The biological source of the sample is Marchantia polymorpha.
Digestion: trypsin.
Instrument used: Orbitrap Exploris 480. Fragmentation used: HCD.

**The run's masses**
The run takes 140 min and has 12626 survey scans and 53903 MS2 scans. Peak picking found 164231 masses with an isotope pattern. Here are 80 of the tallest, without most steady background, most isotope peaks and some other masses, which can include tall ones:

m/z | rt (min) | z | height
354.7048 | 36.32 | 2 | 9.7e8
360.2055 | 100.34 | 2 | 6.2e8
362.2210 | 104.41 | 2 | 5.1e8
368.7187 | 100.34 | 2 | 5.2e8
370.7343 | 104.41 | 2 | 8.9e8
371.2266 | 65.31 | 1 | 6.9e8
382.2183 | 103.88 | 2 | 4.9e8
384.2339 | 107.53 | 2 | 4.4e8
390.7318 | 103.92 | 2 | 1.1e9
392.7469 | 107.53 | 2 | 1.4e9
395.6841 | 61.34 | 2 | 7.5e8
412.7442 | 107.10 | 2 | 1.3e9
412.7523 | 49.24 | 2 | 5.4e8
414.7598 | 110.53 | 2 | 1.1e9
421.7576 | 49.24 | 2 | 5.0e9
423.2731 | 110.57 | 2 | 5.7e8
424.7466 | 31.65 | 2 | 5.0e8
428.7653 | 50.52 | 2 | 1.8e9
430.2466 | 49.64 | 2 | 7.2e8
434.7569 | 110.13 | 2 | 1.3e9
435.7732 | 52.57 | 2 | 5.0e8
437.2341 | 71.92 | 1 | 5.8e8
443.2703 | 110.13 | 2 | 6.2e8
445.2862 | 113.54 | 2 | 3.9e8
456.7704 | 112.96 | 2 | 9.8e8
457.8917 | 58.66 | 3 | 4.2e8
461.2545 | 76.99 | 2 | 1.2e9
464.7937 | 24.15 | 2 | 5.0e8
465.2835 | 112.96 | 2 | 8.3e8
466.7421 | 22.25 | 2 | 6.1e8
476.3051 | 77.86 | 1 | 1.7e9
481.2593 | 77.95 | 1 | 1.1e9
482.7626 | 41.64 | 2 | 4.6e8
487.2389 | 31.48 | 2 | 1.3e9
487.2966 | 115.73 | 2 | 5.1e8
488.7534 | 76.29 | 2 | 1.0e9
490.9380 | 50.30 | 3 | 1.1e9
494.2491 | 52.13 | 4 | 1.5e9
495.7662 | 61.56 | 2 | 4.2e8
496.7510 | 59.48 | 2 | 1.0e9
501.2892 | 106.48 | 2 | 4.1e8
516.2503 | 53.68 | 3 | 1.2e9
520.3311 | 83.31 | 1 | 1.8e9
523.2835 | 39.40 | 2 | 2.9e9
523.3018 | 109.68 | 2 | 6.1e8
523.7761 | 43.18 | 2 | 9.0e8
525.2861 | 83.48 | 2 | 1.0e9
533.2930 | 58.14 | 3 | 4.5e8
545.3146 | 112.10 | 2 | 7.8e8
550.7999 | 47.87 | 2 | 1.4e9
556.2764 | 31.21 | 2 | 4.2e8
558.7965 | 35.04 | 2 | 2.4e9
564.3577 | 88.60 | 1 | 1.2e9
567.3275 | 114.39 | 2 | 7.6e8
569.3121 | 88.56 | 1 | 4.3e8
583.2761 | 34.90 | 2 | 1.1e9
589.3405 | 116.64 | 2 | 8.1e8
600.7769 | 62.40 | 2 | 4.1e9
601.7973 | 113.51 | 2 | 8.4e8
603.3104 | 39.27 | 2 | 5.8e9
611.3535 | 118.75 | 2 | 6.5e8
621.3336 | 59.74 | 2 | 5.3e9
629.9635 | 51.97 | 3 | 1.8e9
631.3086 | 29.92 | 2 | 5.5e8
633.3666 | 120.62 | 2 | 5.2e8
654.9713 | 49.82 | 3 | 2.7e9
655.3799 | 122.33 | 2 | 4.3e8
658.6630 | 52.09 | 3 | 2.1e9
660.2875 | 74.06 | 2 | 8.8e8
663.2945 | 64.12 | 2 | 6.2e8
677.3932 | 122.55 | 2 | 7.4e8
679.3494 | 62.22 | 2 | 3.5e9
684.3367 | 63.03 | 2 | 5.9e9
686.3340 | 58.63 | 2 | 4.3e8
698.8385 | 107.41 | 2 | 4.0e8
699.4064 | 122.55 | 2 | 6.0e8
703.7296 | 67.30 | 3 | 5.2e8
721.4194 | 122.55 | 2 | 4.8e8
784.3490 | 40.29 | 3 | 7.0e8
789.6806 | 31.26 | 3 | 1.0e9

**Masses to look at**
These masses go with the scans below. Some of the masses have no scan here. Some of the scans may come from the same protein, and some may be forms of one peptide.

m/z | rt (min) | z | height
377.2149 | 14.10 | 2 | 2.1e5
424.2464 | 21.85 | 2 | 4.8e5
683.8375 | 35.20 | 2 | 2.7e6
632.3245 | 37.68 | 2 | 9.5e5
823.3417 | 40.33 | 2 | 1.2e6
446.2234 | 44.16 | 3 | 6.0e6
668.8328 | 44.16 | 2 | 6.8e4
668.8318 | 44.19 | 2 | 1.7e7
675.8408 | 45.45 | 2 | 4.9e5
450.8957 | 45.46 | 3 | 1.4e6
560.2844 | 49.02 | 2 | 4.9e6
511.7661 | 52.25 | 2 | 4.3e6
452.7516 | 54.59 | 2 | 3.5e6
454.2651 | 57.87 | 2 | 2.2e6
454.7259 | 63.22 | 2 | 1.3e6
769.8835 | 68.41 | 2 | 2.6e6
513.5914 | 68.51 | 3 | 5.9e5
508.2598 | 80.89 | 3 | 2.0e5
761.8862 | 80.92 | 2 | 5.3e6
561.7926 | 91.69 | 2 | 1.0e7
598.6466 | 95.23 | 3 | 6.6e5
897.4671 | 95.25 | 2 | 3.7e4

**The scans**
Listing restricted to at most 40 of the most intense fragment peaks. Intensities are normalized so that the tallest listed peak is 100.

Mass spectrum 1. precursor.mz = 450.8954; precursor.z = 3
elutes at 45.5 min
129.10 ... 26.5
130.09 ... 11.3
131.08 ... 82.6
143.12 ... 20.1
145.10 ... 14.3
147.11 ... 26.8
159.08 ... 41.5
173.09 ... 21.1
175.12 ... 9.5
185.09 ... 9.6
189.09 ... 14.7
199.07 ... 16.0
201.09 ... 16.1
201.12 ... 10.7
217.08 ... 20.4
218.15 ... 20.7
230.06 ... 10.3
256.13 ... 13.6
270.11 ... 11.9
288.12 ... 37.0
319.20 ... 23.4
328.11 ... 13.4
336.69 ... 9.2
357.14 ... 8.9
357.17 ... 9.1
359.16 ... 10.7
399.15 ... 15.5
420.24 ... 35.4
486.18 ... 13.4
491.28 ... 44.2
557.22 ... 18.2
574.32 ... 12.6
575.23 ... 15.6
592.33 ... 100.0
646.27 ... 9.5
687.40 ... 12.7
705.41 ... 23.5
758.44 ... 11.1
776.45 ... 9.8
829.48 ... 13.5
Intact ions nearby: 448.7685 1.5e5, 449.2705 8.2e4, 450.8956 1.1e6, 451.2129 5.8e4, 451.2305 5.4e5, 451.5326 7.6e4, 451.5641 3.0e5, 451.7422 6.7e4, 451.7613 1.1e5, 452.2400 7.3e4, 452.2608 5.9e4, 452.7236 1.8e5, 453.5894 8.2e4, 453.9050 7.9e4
Peak labels: 147.11: y1 +K, 218.15: y2 +A, 319.20: y3 +T, 420.24: y4 +T, 491.28: y5 +A, 592.33: y6 +T, 705.41: y7 +L, 776.45: y8 +A, 159.08: b2 +SA, 288.12: b3 +E, 575.23: b6 +SEA, 646.27: b7 +A, 129.10: y1-18, 130.09: y1-17, 201.12: y2-17, 574.32: y6-18, 687.40: y7-18, 758.44: y8-18, 829.48: y9-18, 270.11: b3-18, 357.14: b4-18, 486.18: b5-18, 557.22: b6-18, 131.08: a2, 145.10: int. TA-28, 173.09: int. TA, 189.09: int. ES-28, 199.07: int. ES-18, 201.09: int. AE, 217.08: int. ES, 359.16: int. SEAA
Best hit: SAESEAALTATTAK
Assignment confidence: confident, 99%
Protein: Uncharacterized protein (MARPO_0112s0050, A0A2R6WC40)

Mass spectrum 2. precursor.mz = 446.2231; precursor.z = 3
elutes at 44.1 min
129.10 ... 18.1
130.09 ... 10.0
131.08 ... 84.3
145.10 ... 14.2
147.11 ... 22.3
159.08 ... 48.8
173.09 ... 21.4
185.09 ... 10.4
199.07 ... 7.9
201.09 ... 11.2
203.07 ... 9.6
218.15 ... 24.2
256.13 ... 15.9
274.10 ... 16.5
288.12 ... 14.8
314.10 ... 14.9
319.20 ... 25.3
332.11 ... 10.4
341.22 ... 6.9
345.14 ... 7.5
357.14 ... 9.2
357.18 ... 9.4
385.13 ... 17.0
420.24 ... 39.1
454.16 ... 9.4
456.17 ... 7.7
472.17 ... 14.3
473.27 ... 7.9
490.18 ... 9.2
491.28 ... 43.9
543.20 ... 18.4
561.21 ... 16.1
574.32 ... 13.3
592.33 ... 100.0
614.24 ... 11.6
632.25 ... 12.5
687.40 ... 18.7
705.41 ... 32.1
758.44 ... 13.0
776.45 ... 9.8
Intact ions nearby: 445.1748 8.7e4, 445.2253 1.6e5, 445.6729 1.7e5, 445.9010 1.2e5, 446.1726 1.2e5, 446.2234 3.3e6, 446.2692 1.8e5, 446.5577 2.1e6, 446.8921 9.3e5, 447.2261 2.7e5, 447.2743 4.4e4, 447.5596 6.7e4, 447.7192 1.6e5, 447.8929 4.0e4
Peak labels: 147.11: y1 +K, 218.15: y2 +A, 319.20: y3 +T, 420.24: y4 +T, 491.28: y5 +A, 592.33: y6 +T, 705.41: y7 +L, 776.45: y8 +A, 159.08: b2 +SA, 288.12: b3 +E, 490.18: b5 +SD, 561.21: b6 +A, 632.25: b7 +A, 129.10: y1-18, 130.09: y1-17, 473.27: y5-18, 574.32: y6-18, 687.40: y7-18, 758.44: y8-18, 357.14: b4-18, 472.17: b5-18, 543.20: b6-18, 614.24: b7-18, 131.08: a2, 145.10: int. TA-28, 173.09: int. TA, 201.09: int. AE, 203.07: int. SD, 274.10: int. SDA, 314.10: int. ESD-18, 332.11: int. ESD, 345.14: int. SDAA
Best hit: SAESDAALTATTAK
Assignment confidence: confident, 99%
Protein: Uncharacterized protein (MARPO_0112s0050, A0A2R6WC40)

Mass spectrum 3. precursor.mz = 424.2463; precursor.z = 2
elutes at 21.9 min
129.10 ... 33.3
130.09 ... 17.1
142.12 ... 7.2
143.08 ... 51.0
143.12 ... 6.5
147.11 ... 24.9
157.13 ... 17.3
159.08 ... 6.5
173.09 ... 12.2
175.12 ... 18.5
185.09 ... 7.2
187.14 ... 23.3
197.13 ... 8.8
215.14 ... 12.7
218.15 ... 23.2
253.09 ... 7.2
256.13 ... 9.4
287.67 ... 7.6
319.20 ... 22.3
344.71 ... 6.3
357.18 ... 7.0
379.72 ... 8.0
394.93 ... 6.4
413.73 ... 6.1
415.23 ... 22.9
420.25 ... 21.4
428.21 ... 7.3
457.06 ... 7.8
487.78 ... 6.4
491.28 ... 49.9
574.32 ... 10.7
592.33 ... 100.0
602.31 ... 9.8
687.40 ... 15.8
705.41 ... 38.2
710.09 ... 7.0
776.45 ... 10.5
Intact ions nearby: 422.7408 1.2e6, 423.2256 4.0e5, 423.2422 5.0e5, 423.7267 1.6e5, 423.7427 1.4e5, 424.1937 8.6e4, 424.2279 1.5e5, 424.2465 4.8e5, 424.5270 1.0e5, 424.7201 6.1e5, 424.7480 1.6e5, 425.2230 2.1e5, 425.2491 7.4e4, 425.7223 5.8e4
Against scan 2, the neutral mass is about 489.17 Da lighter. The peaks in common include scan 2's y1, y2, y3, y4, y5, y6, y7 and y8. Moved by the same mass: that scan's b7 to 143.08 (b2 here).
Peak labels: 147.11: y1 +K, 218.15: y2 +A, 319.20: y3 +T, 420.25: y4 +T, 491.28: y5 +A, 592.33: y6 +T, 705.41: y7 +L, 776.45: y8 +A, 143.08: b2 +AA, 129.10: y1-18, 130.09: y1-17, 574.32: y6-18, 287.67: y6-18^2, 687.40: y7-18, 379.72: y8-18^2, 173.09: int. TA, 187.14: int. LT-28, 197.13: int. LT-18, 215.14: int. LT
Best hit: AALTATTAK
Assignment confidence: confident, 99%
Protein: Uncharacterized protein (MARPO_0112s0050, A0A2R6WC40)

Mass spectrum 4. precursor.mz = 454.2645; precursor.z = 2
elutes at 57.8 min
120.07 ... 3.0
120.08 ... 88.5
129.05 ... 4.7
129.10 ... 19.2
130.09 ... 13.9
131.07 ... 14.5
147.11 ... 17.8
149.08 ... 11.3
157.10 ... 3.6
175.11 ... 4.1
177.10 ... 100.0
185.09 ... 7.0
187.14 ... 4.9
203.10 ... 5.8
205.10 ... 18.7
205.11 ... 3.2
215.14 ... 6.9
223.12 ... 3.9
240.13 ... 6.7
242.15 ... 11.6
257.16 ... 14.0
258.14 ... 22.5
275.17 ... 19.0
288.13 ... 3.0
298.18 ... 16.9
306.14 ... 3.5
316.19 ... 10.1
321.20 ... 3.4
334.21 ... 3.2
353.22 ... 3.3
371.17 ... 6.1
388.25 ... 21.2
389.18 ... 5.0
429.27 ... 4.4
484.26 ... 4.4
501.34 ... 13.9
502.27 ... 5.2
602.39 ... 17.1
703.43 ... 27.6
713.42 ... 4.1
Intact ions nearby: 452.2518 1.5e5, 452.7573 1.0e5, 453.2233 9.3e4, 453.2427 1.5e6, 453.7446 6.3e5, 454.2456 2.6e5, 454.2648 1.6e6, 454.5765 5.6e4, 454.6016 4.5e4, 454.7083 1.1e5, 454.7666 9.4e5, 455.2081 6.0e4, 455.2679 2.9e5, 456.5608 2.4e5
Peak labels: 147.11: y1 +K, 275.17: y2 +Q, 388.25: y3 +I, 501.34: y4 +I, 602.39: y5 +T, 703.43: y6 +T, 205.10: b2 +GF, 306.14: b3 +T, 129.10: y1-18, 130.09: y1-17, 257.16: y2-18, 258.14: y2-17, 288.13: b3-18, 389.18: b4-18, 502.27: b5-18, 177.10: a2, 175.11: int. TT-28, 185.09: int. TT-18, 187.14: int. TI-28, 203.10: int. TT, 215.14: int. TI, 242.15: int. IQ, 298.18: int. TTI-18, 316.19: int. TTI, 429.27: int. TTII, 120.08: F immonium
Best hit: GFTTIIQK
Assignment confidence: confident, 99%
Protein: Uncharacterized protein (MARPO_0112s0050, A0A2R6WC40)

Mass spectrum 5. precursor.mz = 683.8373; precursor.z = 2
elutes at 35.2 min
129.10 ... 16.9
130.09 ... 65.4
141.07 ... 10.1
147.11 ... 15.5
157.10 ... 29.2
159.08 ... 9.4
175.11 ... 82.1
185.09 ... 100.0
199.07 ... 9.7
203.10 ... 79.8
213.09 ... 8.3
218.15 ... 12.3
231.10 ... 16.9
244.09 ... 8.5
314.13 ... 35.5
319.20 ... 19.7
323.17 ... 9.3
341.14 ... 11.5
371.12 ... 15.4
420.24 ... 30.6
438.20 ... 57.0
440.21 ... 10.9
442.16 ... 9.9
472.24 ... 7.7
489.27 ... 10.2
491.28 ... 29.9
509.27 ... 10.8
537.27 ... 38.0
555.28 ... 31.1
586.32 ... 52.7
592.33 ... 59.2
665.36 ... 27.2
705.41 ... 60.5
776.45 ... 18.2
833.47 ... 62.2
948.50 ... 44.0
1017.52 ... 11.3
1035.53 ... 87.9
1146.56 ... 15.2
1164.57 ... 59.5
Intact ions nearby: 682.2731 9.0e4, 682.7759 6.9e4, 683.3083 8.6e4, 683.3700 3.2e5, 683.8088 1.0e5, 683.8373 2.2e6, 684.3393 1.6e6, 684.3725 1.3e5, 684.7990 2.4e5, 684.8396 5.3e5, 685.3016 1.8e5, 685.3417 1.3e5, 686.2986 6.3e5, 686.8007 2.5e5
Peak labels: 147.11: y1 +K, 218.15: y2 +A, 319.20: y3 +T, 420.24: y4 +T, 491.28: y5 +A, 592.33: y6 +T, 705.41: y7 +L, 776.45: y8 +A, 833.47: y9 +G, 948.50: y10 +D, 1035.53: y11 +S, 1164.57: y12 +E, 203.10: b2 +TT, 129.10: y1-18, 130.09: y1-17, 1017.52: y11-18, 1146.56: y12-18, 185.09: b2-18, 314.13: b3-18, 175.11: a2, 213.09: int. TE-18, 231.10: int. TE, 244.09: int. DGA
Best hit: TTESDGALTATTAK
Assignment confidence: confident, 99%
Protein: Uncharacterized protein (MARPO_0112s0050, A0A2R6WC40)

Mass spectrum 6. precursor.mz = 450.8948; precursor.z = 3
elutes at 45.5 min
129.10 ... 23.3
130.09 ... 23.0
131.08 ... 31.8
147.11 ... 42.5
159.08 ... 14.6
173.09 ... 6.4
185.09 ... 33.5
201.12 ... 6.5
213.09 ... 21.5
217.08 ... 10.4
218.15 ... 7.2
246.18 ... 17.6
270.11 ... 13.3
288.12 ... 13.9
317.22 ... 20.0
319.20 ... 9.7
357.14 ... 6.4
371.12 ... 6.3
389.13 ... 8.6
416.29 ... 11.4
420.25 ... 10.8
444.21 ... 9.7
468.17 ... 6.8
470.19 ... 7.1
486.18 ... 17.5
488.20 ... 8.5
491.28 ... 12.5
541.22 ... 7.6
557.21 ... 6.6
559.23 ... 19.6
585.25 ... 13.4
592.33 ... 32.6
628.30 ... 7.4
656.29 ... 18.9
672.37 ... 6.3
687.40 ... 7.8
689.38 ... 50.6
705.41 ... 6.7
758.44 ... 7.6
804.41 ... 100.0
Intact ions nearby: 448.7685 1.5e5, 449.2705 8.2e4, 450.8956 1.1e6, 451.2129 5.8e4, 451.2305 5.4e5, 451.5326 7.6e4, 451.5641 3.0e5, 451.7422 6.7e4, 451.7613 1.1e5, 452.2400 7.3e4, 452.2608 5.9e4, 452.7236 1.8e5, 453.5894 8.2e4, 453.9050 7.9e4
Same precursor as scan 1 and at about the same time. Shared peaks include that scan's b3, y1, y2, y3, y4, y5, y6 and y7.
Peak labels: 147.11: y1 +K, 218.15: y2 +A, 319.20: y3 +T, 420.25: y4 +T, 491.28: y5 +A, 592.33: y6 +T, 705.41: y7 +L, 159.08: b2 +SA, 288.12: b3 +E, 129.10: y1-18, 130.09: y1-17, 201.12: y2-17, 687.40: y7-18, 758.44: y8-18, 270.11: b3-18, 357.14: b4-18, 486.18: b5-18, 131.08: a2
Best hit: SAESEAALTATTAK
Assignment confidence: confident, 99%
Protein: Uncharacterized protein (MARPO_0112s0050, A0A2R6WC40)

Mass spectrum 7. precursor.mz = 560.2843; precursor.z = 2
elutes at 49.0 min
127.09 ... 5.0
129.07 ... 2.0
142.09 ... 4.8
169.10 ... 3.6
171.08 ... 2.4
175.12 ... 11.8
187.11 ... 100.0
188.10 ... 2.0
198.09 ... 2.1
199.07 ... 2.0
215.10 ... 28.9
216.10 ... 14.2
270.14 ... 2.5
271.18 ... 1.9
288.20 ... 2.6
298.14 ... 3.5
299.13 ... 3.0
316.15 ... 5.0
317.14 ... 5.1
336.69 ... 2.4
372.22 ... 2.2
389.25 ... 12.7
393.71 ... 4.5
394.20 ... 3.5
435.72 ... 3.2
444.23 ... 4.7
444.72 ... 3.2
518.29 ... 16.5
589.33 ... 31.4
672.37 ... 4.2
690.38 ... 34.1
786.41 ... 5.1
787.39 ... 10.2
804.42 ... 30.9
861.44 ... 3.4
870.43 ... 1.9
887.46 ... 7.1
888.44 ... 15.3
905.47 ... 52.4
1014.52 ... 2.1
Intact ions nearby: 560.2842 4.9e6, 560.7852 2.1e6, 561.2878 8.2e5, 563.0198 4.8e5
Peak labels: 175.12: y1 +R, 288.20: y2 +L, 389.25: y3 +T, 518.29: y4 +E, 589.33: y5 +A, 690.38: y6 +T, 804.42: y7 +N, 905.47: y8 +T, 215.10: b2 +DV, 316.15: b3 +T, 271.18: y2-17, 372.22: y3-17, 672.37: y6-18, 336.69: y6-18^2, 786.41: y7-18, 787.39: y7-17, 393.71: y7-18^2, 394.20: y7-17^2, 887.46: y8-18, 888.44: y8-17, 444.23: y8-18^2, 444.72: y8-17^2, 298.14: b3-18, 187.11: a2, 188.10: int. TN-28, 198.09: int. TN-18, 216.10: int. TN, 299.13: int. TNT-18, 317.14: int. TNT
Best hit: DVTNTAETLR
Assignment confidence: confident, 99%
Protein: Uncharacterized protein (MARPO_0112s0050, A0A2R6WC40)

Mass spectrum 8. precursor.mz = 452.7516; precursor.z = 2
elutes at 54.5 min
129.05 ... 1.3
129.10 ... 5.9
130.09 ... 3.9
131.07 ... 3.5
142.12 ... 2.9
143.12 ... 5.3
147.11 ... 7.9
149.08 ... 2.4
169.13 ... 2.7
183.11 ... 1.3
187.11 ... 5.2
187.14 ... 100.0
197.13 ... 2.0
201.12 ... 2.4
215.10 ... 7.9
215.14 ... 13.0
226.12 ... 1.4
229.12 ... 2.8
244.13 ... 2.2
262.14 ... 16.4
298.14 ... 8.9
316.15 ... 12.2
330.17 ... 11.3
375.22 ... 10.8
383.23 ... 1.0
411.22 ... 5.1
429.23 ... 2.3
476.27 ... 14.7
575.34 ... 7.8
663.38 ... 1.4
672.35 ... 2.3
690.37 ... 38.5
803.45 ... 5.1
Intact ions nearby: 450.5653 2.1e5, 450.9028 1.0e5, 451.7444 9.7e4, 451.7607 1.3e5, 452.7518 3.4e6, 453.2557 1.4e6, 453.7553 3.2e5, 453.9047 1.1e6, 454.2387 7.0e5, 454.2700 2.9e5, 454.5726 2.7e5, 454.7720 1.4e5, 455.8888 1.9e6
Peak labels: 147.11: y1 +K, 262.14: y2 +D, 375.22: y3 +L, 476.27: y4 +T, 575.34: y5 +V, 690.37: y6 +D, 803.45: y7 +L, 215.14: b2 +TL, 330.17: b3 +D, 429.23: b4 +V, 129.10: y1-18, 130.09: y1-17, 244.13: y2-18, 672.35: y6-18, 197.13: b2-18, 411.22: b4-18, 187.14: a2, 183.11: int. VT-18, 187.11: int. DV-28, 201.12: int. VT, 215.10: int. DV, 229.12: int. LD, 298.14: int. DVT-18, 316.15: int. DVT
Best hit: TLDVTLDK
Assignment confidence: confident, 99%
Protein: Uncharacterized protein (MARPO_0112s0050, A0A2R6WC40)

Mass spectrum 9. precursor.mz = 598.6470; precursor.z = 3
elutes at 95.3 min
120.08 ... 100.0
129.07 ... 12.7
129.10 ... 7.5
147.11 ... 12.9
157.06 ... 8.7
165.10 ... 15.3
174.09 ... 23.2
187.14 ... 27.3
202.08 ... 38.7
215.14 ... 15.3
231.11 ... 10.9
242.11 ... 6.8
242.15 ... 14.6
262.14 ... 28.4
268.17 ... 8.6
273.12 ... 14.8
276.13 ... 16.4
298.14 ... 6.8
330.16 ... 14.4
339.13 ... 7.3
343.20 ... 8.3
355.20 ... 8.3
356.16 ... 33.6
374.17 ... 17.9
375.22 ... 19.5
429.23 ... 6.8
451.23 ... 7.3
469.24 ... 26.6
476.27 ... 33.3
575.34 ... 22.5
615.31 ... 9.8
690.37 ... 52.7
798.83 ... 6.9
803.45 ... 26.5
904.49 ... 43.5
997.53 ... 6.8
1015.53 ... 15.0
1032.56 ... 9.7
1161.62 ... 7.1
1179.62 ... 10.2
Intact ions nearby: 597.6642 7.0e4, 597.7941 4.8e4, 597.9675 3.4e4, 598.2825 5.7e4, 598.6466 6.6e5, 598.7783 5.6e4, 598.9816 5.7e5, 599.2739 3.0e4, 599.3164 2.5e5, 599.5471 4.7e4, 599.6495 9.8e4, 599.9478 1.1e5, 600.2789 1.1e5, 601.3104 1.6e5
Compared with scan 8, the neutral mass is about 889.43 Da heavier. The peaks in common include that scan's y1, y2, y3, y4, y5, y6 and y7.
Peak labels: 147.11: y1 +K, 262.14: y2 +D, 375.22: y3 +L, 476.27: y4 +T, 575.34: y5 +V, 690.37: y6 +D, 803.45: y7 +L, 904.49: y8 +T, 1032.56: y9 +Q, 1179.62: y10 +F, 202.08: b2 +NS, 273.12: b3 +A, 374.17: b4 +T, 615.31: b6 +IQ, 129.10: y1-18, 1015.53: y9-17, 1161.62: y10-18, 356.16: b4-18, 469.24: b5-18, 174.09: a2, 187.14: int. TI-28, 215.14: int. TI, 242.15: int. IQ, 276.13: int. QF, 330.16: int. TLD, 343.20: int. TIQ, 429.23: int. TLDV, 120.08: F immonium
Best hit: NSATIQFQTLDVTLDK
Assignment confidence: confident, 99%
Protein: Uncharacterized protein (MARPO_0112s0050, A0A2R6WC40)

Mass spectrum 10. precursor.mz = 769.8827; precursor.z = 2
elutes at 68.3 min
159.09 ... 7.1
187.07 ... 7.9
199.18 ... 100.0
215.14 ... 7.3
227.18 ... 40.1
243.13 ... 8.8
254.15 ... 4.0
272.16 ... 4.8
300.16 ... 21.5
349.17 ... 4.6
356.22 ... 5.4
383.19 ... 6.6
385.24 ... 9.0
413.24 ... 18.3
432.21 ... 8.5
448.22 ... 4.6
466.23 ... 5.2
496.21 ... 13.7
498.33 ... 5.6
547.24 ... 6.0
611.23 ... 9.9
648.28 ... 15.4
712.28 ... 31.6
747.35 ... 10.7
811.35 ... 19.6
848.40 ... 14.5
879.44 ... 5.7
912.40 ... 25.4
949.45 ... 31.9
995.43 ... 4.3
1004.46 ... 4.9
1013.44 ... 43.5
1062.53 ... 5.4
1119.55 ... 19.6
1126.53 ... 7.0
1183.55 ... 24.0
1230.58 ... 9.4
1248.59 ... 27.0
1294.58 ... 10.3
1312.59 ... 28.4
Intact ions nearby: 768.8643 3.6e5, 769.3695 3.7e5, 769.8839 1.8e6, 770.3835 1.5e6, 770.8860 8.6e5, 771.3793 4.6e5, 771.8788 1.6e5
Peak labels: 349.17: y3 +SDK, 496.21: y4 +M[Oxidation], 611.23: y5 +D, 712.28: y6 +T, 811.35: y7 +V, 912.40: y8 +T, 1013.44: y9 +T, 1126.53: y10 +L, 1183.55: y11 +G, 1312.59: y12 +E, 227.18: b2 +II, 356.22: b3 +E, 413.24: b4 +G, 432.21: y4-64, 547.24: y5-64, 747.35: y7-64, 848.40: y8-64, 949.45: y9-64, 995.43: y9-18, 1062.53: y10-64, 1119.55: y11-64, 1248.59: y12-64, 1294.58: y12-18, 648.28: y12-17^2, 199.18: a2, 385.24: a4, 187.07: int. EG, 215.14: int. LT, 243.13: int. IE, 254.15: int. GLT-18, 272.16: int. GLT, 300.16: int. IEG
Best hit: IIEGLTTVTDM[Oxidation]SDK
Assignment confidence: confident, 99%
Protein: Uncharacterized protein (MARPO_0112s0050, A0A2R6WC40)

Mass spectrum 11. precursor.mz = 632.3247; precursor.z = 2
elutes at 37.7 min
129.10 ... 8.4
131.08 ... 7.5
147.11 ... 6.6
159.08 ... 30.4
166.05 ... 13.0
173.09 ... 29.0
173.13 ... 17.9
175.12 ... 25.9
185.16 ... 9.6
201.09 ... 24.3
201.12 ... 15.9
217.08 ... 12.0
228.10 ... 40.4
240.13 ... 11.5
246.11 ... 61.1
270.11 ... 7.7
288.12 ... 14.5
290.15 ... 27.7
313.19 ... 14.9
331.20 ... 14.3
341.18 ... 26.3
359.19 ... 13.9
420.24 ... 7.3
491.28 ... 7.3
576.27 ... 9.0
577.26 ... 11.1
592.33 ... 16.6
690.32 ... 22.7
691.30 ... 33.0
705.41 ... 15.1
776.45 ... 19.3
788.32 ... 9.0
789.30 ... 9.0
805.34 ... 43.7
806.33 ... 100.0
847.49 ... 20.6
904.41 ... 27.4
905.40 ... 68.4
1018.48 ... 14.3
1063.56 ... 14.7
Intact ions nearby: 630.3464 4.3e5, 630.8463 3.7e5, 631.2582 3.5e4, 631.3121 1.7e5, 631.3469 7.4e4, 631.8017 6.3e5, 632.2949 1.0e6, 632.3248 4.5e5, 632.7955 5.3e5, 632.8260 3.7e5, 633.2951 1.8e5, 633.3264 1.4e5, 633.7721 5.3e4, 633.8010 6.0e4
Relative to scan 6, the neutral mass is about 87.03 Da lighter. Shared peaks include scan 6's y1, y4, y5, y6 and y7. Moved by the same mass: scan 6's b3 to 201.09 (b2 here).
Peak labels: 147.11: y1 +K, 420.24: y4 +TTA, 491.28: y5 +A, 592.33: y6 +T, 705.41: y7 +L, 776.45: y8 +A, 847.49: y9 +A, 1063.56: y11 +SE, 201.09: b2 +AE, 288.12: b3 +S, 129.10: y1-18, 201.12: y2-17, 270.11: b3-18, 173.09: a2
Best hit: AESEAALTATTAK
Assignment confidence: confident, 99%
Protein: Uncharacterized protein (MARPO_0112s0050, A0A2R6WC40)

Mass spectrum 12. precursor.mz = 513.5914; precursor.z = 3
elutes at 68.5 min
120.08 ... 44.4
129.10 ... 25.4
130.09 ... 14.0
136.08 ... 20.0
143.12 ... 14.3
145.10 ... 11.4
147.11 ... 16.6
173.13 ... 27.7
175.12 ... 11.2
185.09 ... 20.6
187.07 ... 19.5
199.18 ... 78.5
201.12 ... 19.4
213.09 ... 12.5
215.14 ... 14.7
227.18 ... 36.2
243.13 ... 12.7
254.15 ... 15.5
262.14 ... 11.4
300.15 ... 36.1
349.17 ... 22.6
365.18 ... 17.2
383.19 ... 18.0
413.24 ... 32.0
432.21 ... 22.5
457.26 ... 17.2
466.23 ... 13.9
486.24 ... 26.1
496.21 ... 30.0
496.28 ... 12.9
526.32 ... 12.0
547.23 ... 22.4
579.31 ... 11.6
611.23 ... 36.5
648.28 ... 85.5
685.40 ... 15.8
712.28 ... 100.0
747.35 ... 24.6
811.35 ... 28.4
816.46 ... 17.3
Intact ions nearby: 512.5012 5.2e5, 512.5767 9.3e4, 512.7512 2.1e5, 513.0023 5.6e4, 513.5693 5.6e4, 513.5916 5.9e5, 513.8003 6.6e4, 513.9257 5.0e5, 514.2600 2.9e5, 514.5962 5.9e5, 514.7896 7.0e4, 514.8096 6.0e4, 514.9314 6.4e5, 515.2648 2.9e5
Same neutral mass as scan 10, in a different charge state and at about the same time. Recurring here: that scan's b2, b4, y3, y4, y5, y6 and y7.
Peak labels: 147.11: y1 +K, 262.14: y2 +D, 349.17: y3 +S, 496.21: y4 +M[Oxidation], 611.23: y5 +D, 712.28: y6 +T, 811.35: y7 +V, 227.18: b2 +II, 413.24: b4 +EG, 526.32: b5 +L, 129.10: y1-18, 130.09: y1-17, 432.21: y4-64, 547.23: y5-64, 747.35: y7-64, 648.28: y12-17^2, 199.18: a2, 173.13: int. TV-28, 187.07: int. EG, 201.12: int. TV, 215.14: int. LT, 243.13: int. IE, 300.15: int. IEG
Best hit: IIEGLTTVTDM[Oxidation]SDK
Assignment confidence: confident, 99%
Protein: Uncharacterized protein (MARPO_0112s0050, A0A2R6WC40)

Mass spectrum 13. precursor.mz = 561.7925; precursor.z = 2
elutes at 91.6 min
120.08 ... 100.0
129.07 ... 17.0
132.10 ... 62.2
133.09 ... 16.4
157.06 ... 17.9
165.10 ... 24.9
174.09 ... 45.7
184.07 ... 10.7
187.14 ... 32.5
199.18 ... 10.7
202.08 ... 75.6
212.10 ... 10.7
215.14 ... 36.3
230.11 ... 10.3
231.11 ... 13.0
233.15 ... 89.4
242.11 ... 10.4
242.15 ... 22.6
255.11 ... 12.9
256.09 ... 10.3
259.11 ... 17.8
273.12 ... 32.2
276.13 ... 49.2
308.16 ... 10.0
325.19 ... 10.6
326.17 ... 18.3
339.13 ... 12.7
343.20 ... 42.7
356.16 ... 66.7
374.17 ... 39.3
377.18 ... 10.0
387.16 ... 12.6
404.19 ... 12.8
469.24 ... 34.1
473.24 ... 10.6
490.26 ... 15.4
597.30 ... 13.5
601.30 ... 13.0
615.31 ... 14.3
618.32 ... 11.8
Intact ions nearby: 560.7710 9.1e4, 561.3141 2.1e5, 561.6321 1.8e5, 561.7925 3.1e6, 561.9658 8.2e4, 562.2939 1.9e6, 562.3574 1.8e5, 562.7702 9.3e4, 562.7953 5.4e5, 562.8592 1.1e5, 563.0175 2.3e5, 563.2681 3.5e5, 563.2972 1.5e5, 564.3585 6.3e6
Relative to scan 9, the neutral mass is about 671.35 Da lighter. Recurring here: scan 9's b2, b3, b4 and b6. Shifted by that mass: scan 9's y7 to 132.10 (y1 here), y8 to 233.15 (y2 here).
Peak labels: 132.10: y1 +L, 233.15: y2 +T, 202.08: b2 +NS, 273.12: b3 +A, 374.17: b4 +T, 615.31: b6 +IQ, 215.14: y2-18, 343.20: y3-18, 490.26: y4-18, 618.32: y5-18, 184.07: b2-18, 255.11: b3-18, 256.09: b3-17, 356.16: b4-18, 469.24: b5-18, 597.30: b6-18, 174.09: a2, 212.10: int. QT-18, 230.11: int. QT, 242.15: int. IQ, 276.13: int. QF, 377.18: int. FQT, 404.19: int. QFQ, 120.08: F immonium
Best hit: NSATIQFQTL
Assignment confidence: confident, 99%
Protein: Uncharacterized protein (MARPO_0112s0050, A0A2R6WC40)

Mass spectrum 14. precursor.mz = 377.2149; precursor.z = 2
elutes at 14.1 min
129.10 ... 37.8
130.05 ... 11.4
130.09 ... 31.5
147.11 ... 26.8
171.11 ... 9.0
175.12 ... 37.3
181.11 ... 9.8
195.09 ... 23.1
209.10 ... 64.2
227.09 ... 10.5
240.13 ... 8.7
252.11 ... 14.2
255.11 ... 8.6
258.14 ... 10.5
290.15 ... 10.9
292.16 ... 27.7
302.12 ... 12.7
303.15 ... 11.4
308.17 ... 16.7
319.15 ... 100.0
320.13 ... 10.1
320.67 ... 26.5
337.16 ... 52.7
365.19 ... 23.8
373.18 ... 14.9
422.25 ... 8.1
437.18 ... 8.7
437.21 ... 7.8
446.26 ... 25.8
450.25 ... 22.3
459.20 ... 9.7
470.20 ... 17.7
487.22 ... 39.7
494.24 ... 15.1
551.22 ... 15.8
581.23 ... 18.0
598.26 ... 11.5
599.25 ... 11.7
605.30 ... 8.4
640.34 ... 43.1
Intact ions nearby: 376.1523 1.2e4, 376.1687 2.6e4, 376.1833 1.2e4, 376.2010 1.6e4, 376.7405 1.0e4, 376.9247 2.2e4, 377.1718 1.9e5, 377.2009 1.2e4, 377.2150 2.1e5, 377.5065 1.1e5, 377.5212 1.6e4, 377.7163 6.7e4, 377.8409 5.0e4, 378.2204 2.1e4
Peak labels: 147.11: y1 +K, 446.26: y4 +GIE, 292.16: y5^2 +H, 640.34: y6 +G, 320.67: y6^2, 171.11: b2 +IG, 308.17: b3 +H, 365.19: b4 +G, 129.10: y1-18, 130.09: y1-17, 258.14: y2-18, 252.11: int. GHG, 437.21: int. HGIE
Best hit: IGHGIEK
Assignment confidence: fairly confident, 95%
Protein: Uncharacterized protein (MARPO_0112s0050, A0A2R6WC40)
Likely co-fragmented peptide: HAQLENM[Oxidation]DR [z=3] - 175.12: y1, 209.10: b2, 290.15: y2, 337.16: b3, 437.18: y3, 450.25: b4, 551.22: y4

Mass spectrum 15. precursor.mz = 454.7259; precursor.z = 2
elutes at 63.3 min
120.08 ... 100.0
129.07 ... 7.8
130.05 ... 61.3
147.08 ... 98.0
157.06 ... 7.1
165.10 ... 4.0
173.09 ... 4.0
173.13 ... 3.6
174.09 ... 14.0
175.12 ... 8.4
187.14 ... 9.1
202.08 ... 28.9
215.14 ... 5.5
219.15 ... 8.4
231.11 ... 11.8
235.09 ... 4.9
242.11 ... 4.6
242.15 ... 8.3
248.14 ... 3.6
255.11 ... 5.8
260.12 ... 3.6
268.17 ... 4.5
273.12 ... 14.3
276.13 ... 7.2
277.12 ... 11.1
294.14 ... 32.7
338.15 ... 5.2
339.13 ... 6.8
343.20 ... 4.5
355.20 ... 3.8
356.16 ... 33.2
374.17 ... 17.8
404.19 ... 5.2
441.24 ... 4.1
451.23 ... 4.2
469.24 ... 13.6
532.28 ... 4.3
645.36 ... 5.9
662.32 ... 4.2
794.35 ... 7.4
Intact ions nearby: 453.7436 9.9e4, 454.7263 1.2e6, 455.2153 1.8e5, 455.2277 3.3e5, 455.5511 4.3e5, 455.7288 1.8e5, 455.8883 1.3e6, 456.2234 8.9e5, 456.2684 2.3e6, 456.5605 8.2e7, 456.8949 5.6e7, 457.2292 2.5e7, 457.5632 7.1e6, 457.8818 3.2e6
Relative to scan 13, the neutral mass is about 214.13 Da lighter. Shared peaks include that scan's b2, b3 and b4.
Peak labels: 147.08: y1 +Q, 294.14: y2 +F, 202.08: b2 +NS, 273.12: b3 +A, 374.17: b4 +T, 129.07: y1-18, 130.05: y1-17, 276.13: y2-18, 277.12: y2-17, 404.19: y3-18, 255.11: b3-18, 356.16: b4-18, 469.24: b5-18, 174.09: a2, 173.09: int. AT, 187.14: int. TI-28, 215.14: int. TI, 242.11: int. SAT-18, 242.15: int. IQ, 260.12: int. SAT, 343.20: int. TIQ, 120.08: F immonium
Best hit: NSATIQFQ
Assignment confidence: confident, 99%
Protein: Uncharacterized protein (MARPO_0112s0050, A0A2R6WC40)

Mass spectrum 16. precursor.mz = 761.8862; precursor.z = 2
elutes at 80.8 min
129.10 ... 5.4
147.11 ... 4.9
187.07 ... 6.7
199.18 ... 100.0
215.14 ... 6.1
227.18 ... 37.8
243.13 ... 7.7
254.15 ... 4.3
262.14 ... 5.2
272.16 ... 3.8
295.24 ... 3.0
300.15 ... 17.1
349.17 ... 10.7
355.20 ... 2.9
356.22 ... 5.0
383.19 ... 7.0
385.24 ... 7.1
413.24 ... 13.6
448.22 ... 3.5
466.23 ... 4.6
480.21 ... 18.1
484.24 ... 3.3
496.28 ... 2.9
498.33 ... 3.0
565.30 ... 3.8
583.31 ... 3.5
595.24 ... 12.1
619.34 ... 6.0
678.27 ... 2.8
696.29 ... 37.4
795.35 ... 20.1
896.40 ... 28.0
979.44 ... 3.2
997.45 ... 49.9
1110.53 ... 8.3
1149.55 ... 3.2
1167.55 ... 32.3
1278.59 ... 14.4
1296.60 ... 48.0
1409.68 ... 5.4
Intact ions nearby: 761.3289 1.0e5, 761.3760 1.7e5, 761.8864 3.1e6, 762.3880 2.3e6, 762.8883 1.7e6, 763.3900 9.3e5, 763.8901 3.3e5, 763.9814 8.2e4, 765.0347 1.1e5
Compared with scan 10, the neutral mass is about 15.99 Da lighter. Shared peaks include scan 10's b2, b3, b4 and y3. Shifted by that mass: that scan's y4 to 480.21, y5 to 595.24, y6 to 696.29, y7 to 795.35, y8 to 896.40.
Peak labels: 147.11: y1 +K, 262.14: y2 +D, 349.17: y3 +S, 480.21: y4 +M, 595.24: y5 +D, 696.29: y6 +T, 795.35: y7 +V, 896.40: y8 +T, 997.45: y9 +T, 1110.53: y10 +L, 1167.55: y11 +G, 1296.60: y12 +E, 1409.68: y13 +I, 227.18: b2 +II, 356.22: b3 +E, 413.24: b4 +G, 129.10: y1-18, 678.27: y6-18, 979.44: y9-18, 1149.55: y11-18, 1278.59: y12-18, 199.18: a2, 385.24: a4, 187.07: int. EG, 215.14: int. LT, 243.13: int. IE, 254.15: int. GLT-18, 272.16: int. GLT, 300.15: int. IEG
Best hit: IIEGLTTVTDMSDK
Assignment confidence: confident, 99%
Protein: Uncharacterized protein (MARPO_0112s0050, A0A2R6WC40)

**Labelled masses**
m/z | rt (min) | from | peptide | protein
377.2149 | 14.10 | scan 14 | IGHGIEK | Uncharacterized protein (A0A2R6WC40)
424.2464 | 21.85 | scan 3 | AALTATTAK | Uncharacterized protein (A0A2R6WC40)
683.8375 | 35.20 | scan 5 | TTESDGALTATTAK | Uncharacterized protein (A0A2R6WC40)
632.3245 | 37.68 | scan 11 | AESEAALTATTAK | Uncharacterized protein (A0A2R6WC40)
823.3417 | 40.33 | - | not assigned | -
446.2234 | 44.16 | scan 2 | SAESDAALTATTAK | Uncharacterized protein (A0A2R6WC40)
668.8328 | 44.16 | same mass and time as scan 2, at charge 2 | SAESDAALTATTAK | Uncharacterized protein (A0A2R6WC40)
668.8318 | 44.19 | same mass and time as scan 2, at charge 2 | SAESDAALTATTAK | Uncharacterized protein (A0A2R6WC40)
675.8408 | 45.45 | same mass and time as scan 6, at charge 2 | SAESEAALTATTAK | Uncharacterized protein (A0A2R6WC40)
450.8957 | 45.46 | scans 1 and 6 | SAESEAALTATTAK | Uncharacterized protein (A0A2R6WC40)
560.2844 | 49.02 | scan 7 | DVTNTAETLR | Uncharacterized protein (A0A2R6WC40)
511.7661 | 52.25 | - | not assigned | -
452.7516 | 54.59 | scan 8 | TLDVTLDK | Uncharacterized protein (A0A2R6WC40)
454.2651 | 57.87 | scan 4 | GFTTIIQK | Uncharacterized protein (A0A2R6WC40)
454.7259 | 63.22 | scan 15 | NSATIQFQ | Uncharacterized protein (A0A2R6WC40)
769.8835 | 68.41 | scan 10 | IIEGLTTVTDM[Oxidation]SDK | Uncharacterized protein (A0A2R6WC40)
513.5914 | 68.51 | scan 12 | IIEGLTTVTDM[Oxidation]SDK | Uncharacterized protein (A0A2R6WC40)
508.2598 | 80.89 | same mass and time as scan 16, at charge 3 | IIEGLTTVTDMSDK | Uncharacterized protein (A0A2R6WC40)
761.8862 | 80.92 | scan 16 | IIEGLTTVTDMSDK | Uncharacterized protein (A0A2R6WC40)
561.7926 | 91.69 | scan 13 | NSATIQFQTL | Uncharacterized protein (A0A2R6WC40)
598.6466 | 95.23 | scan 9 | NSATIQFQTLDVTLDK | Uncharacterized protein (A0A2R6WC40)
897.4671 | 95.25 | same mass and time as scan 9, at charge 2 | NSATIQFQTLDVTLDK | Uncharacterized protein (A0A2R6WC40)

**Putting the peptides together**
- Scans 1, 2, 3, 4, 5, 6, 7, 8, 9, 10, 11, 12, 13, 14, 15 and 16: 13 peptides of Uncharacterized protein (MARPO_0112s0050, A0A2R6WC40). These scans cover residues 52-61, 90-96, 200-213, 250-257, 342-357, 368-395 and 536-549 of its 1076 residues.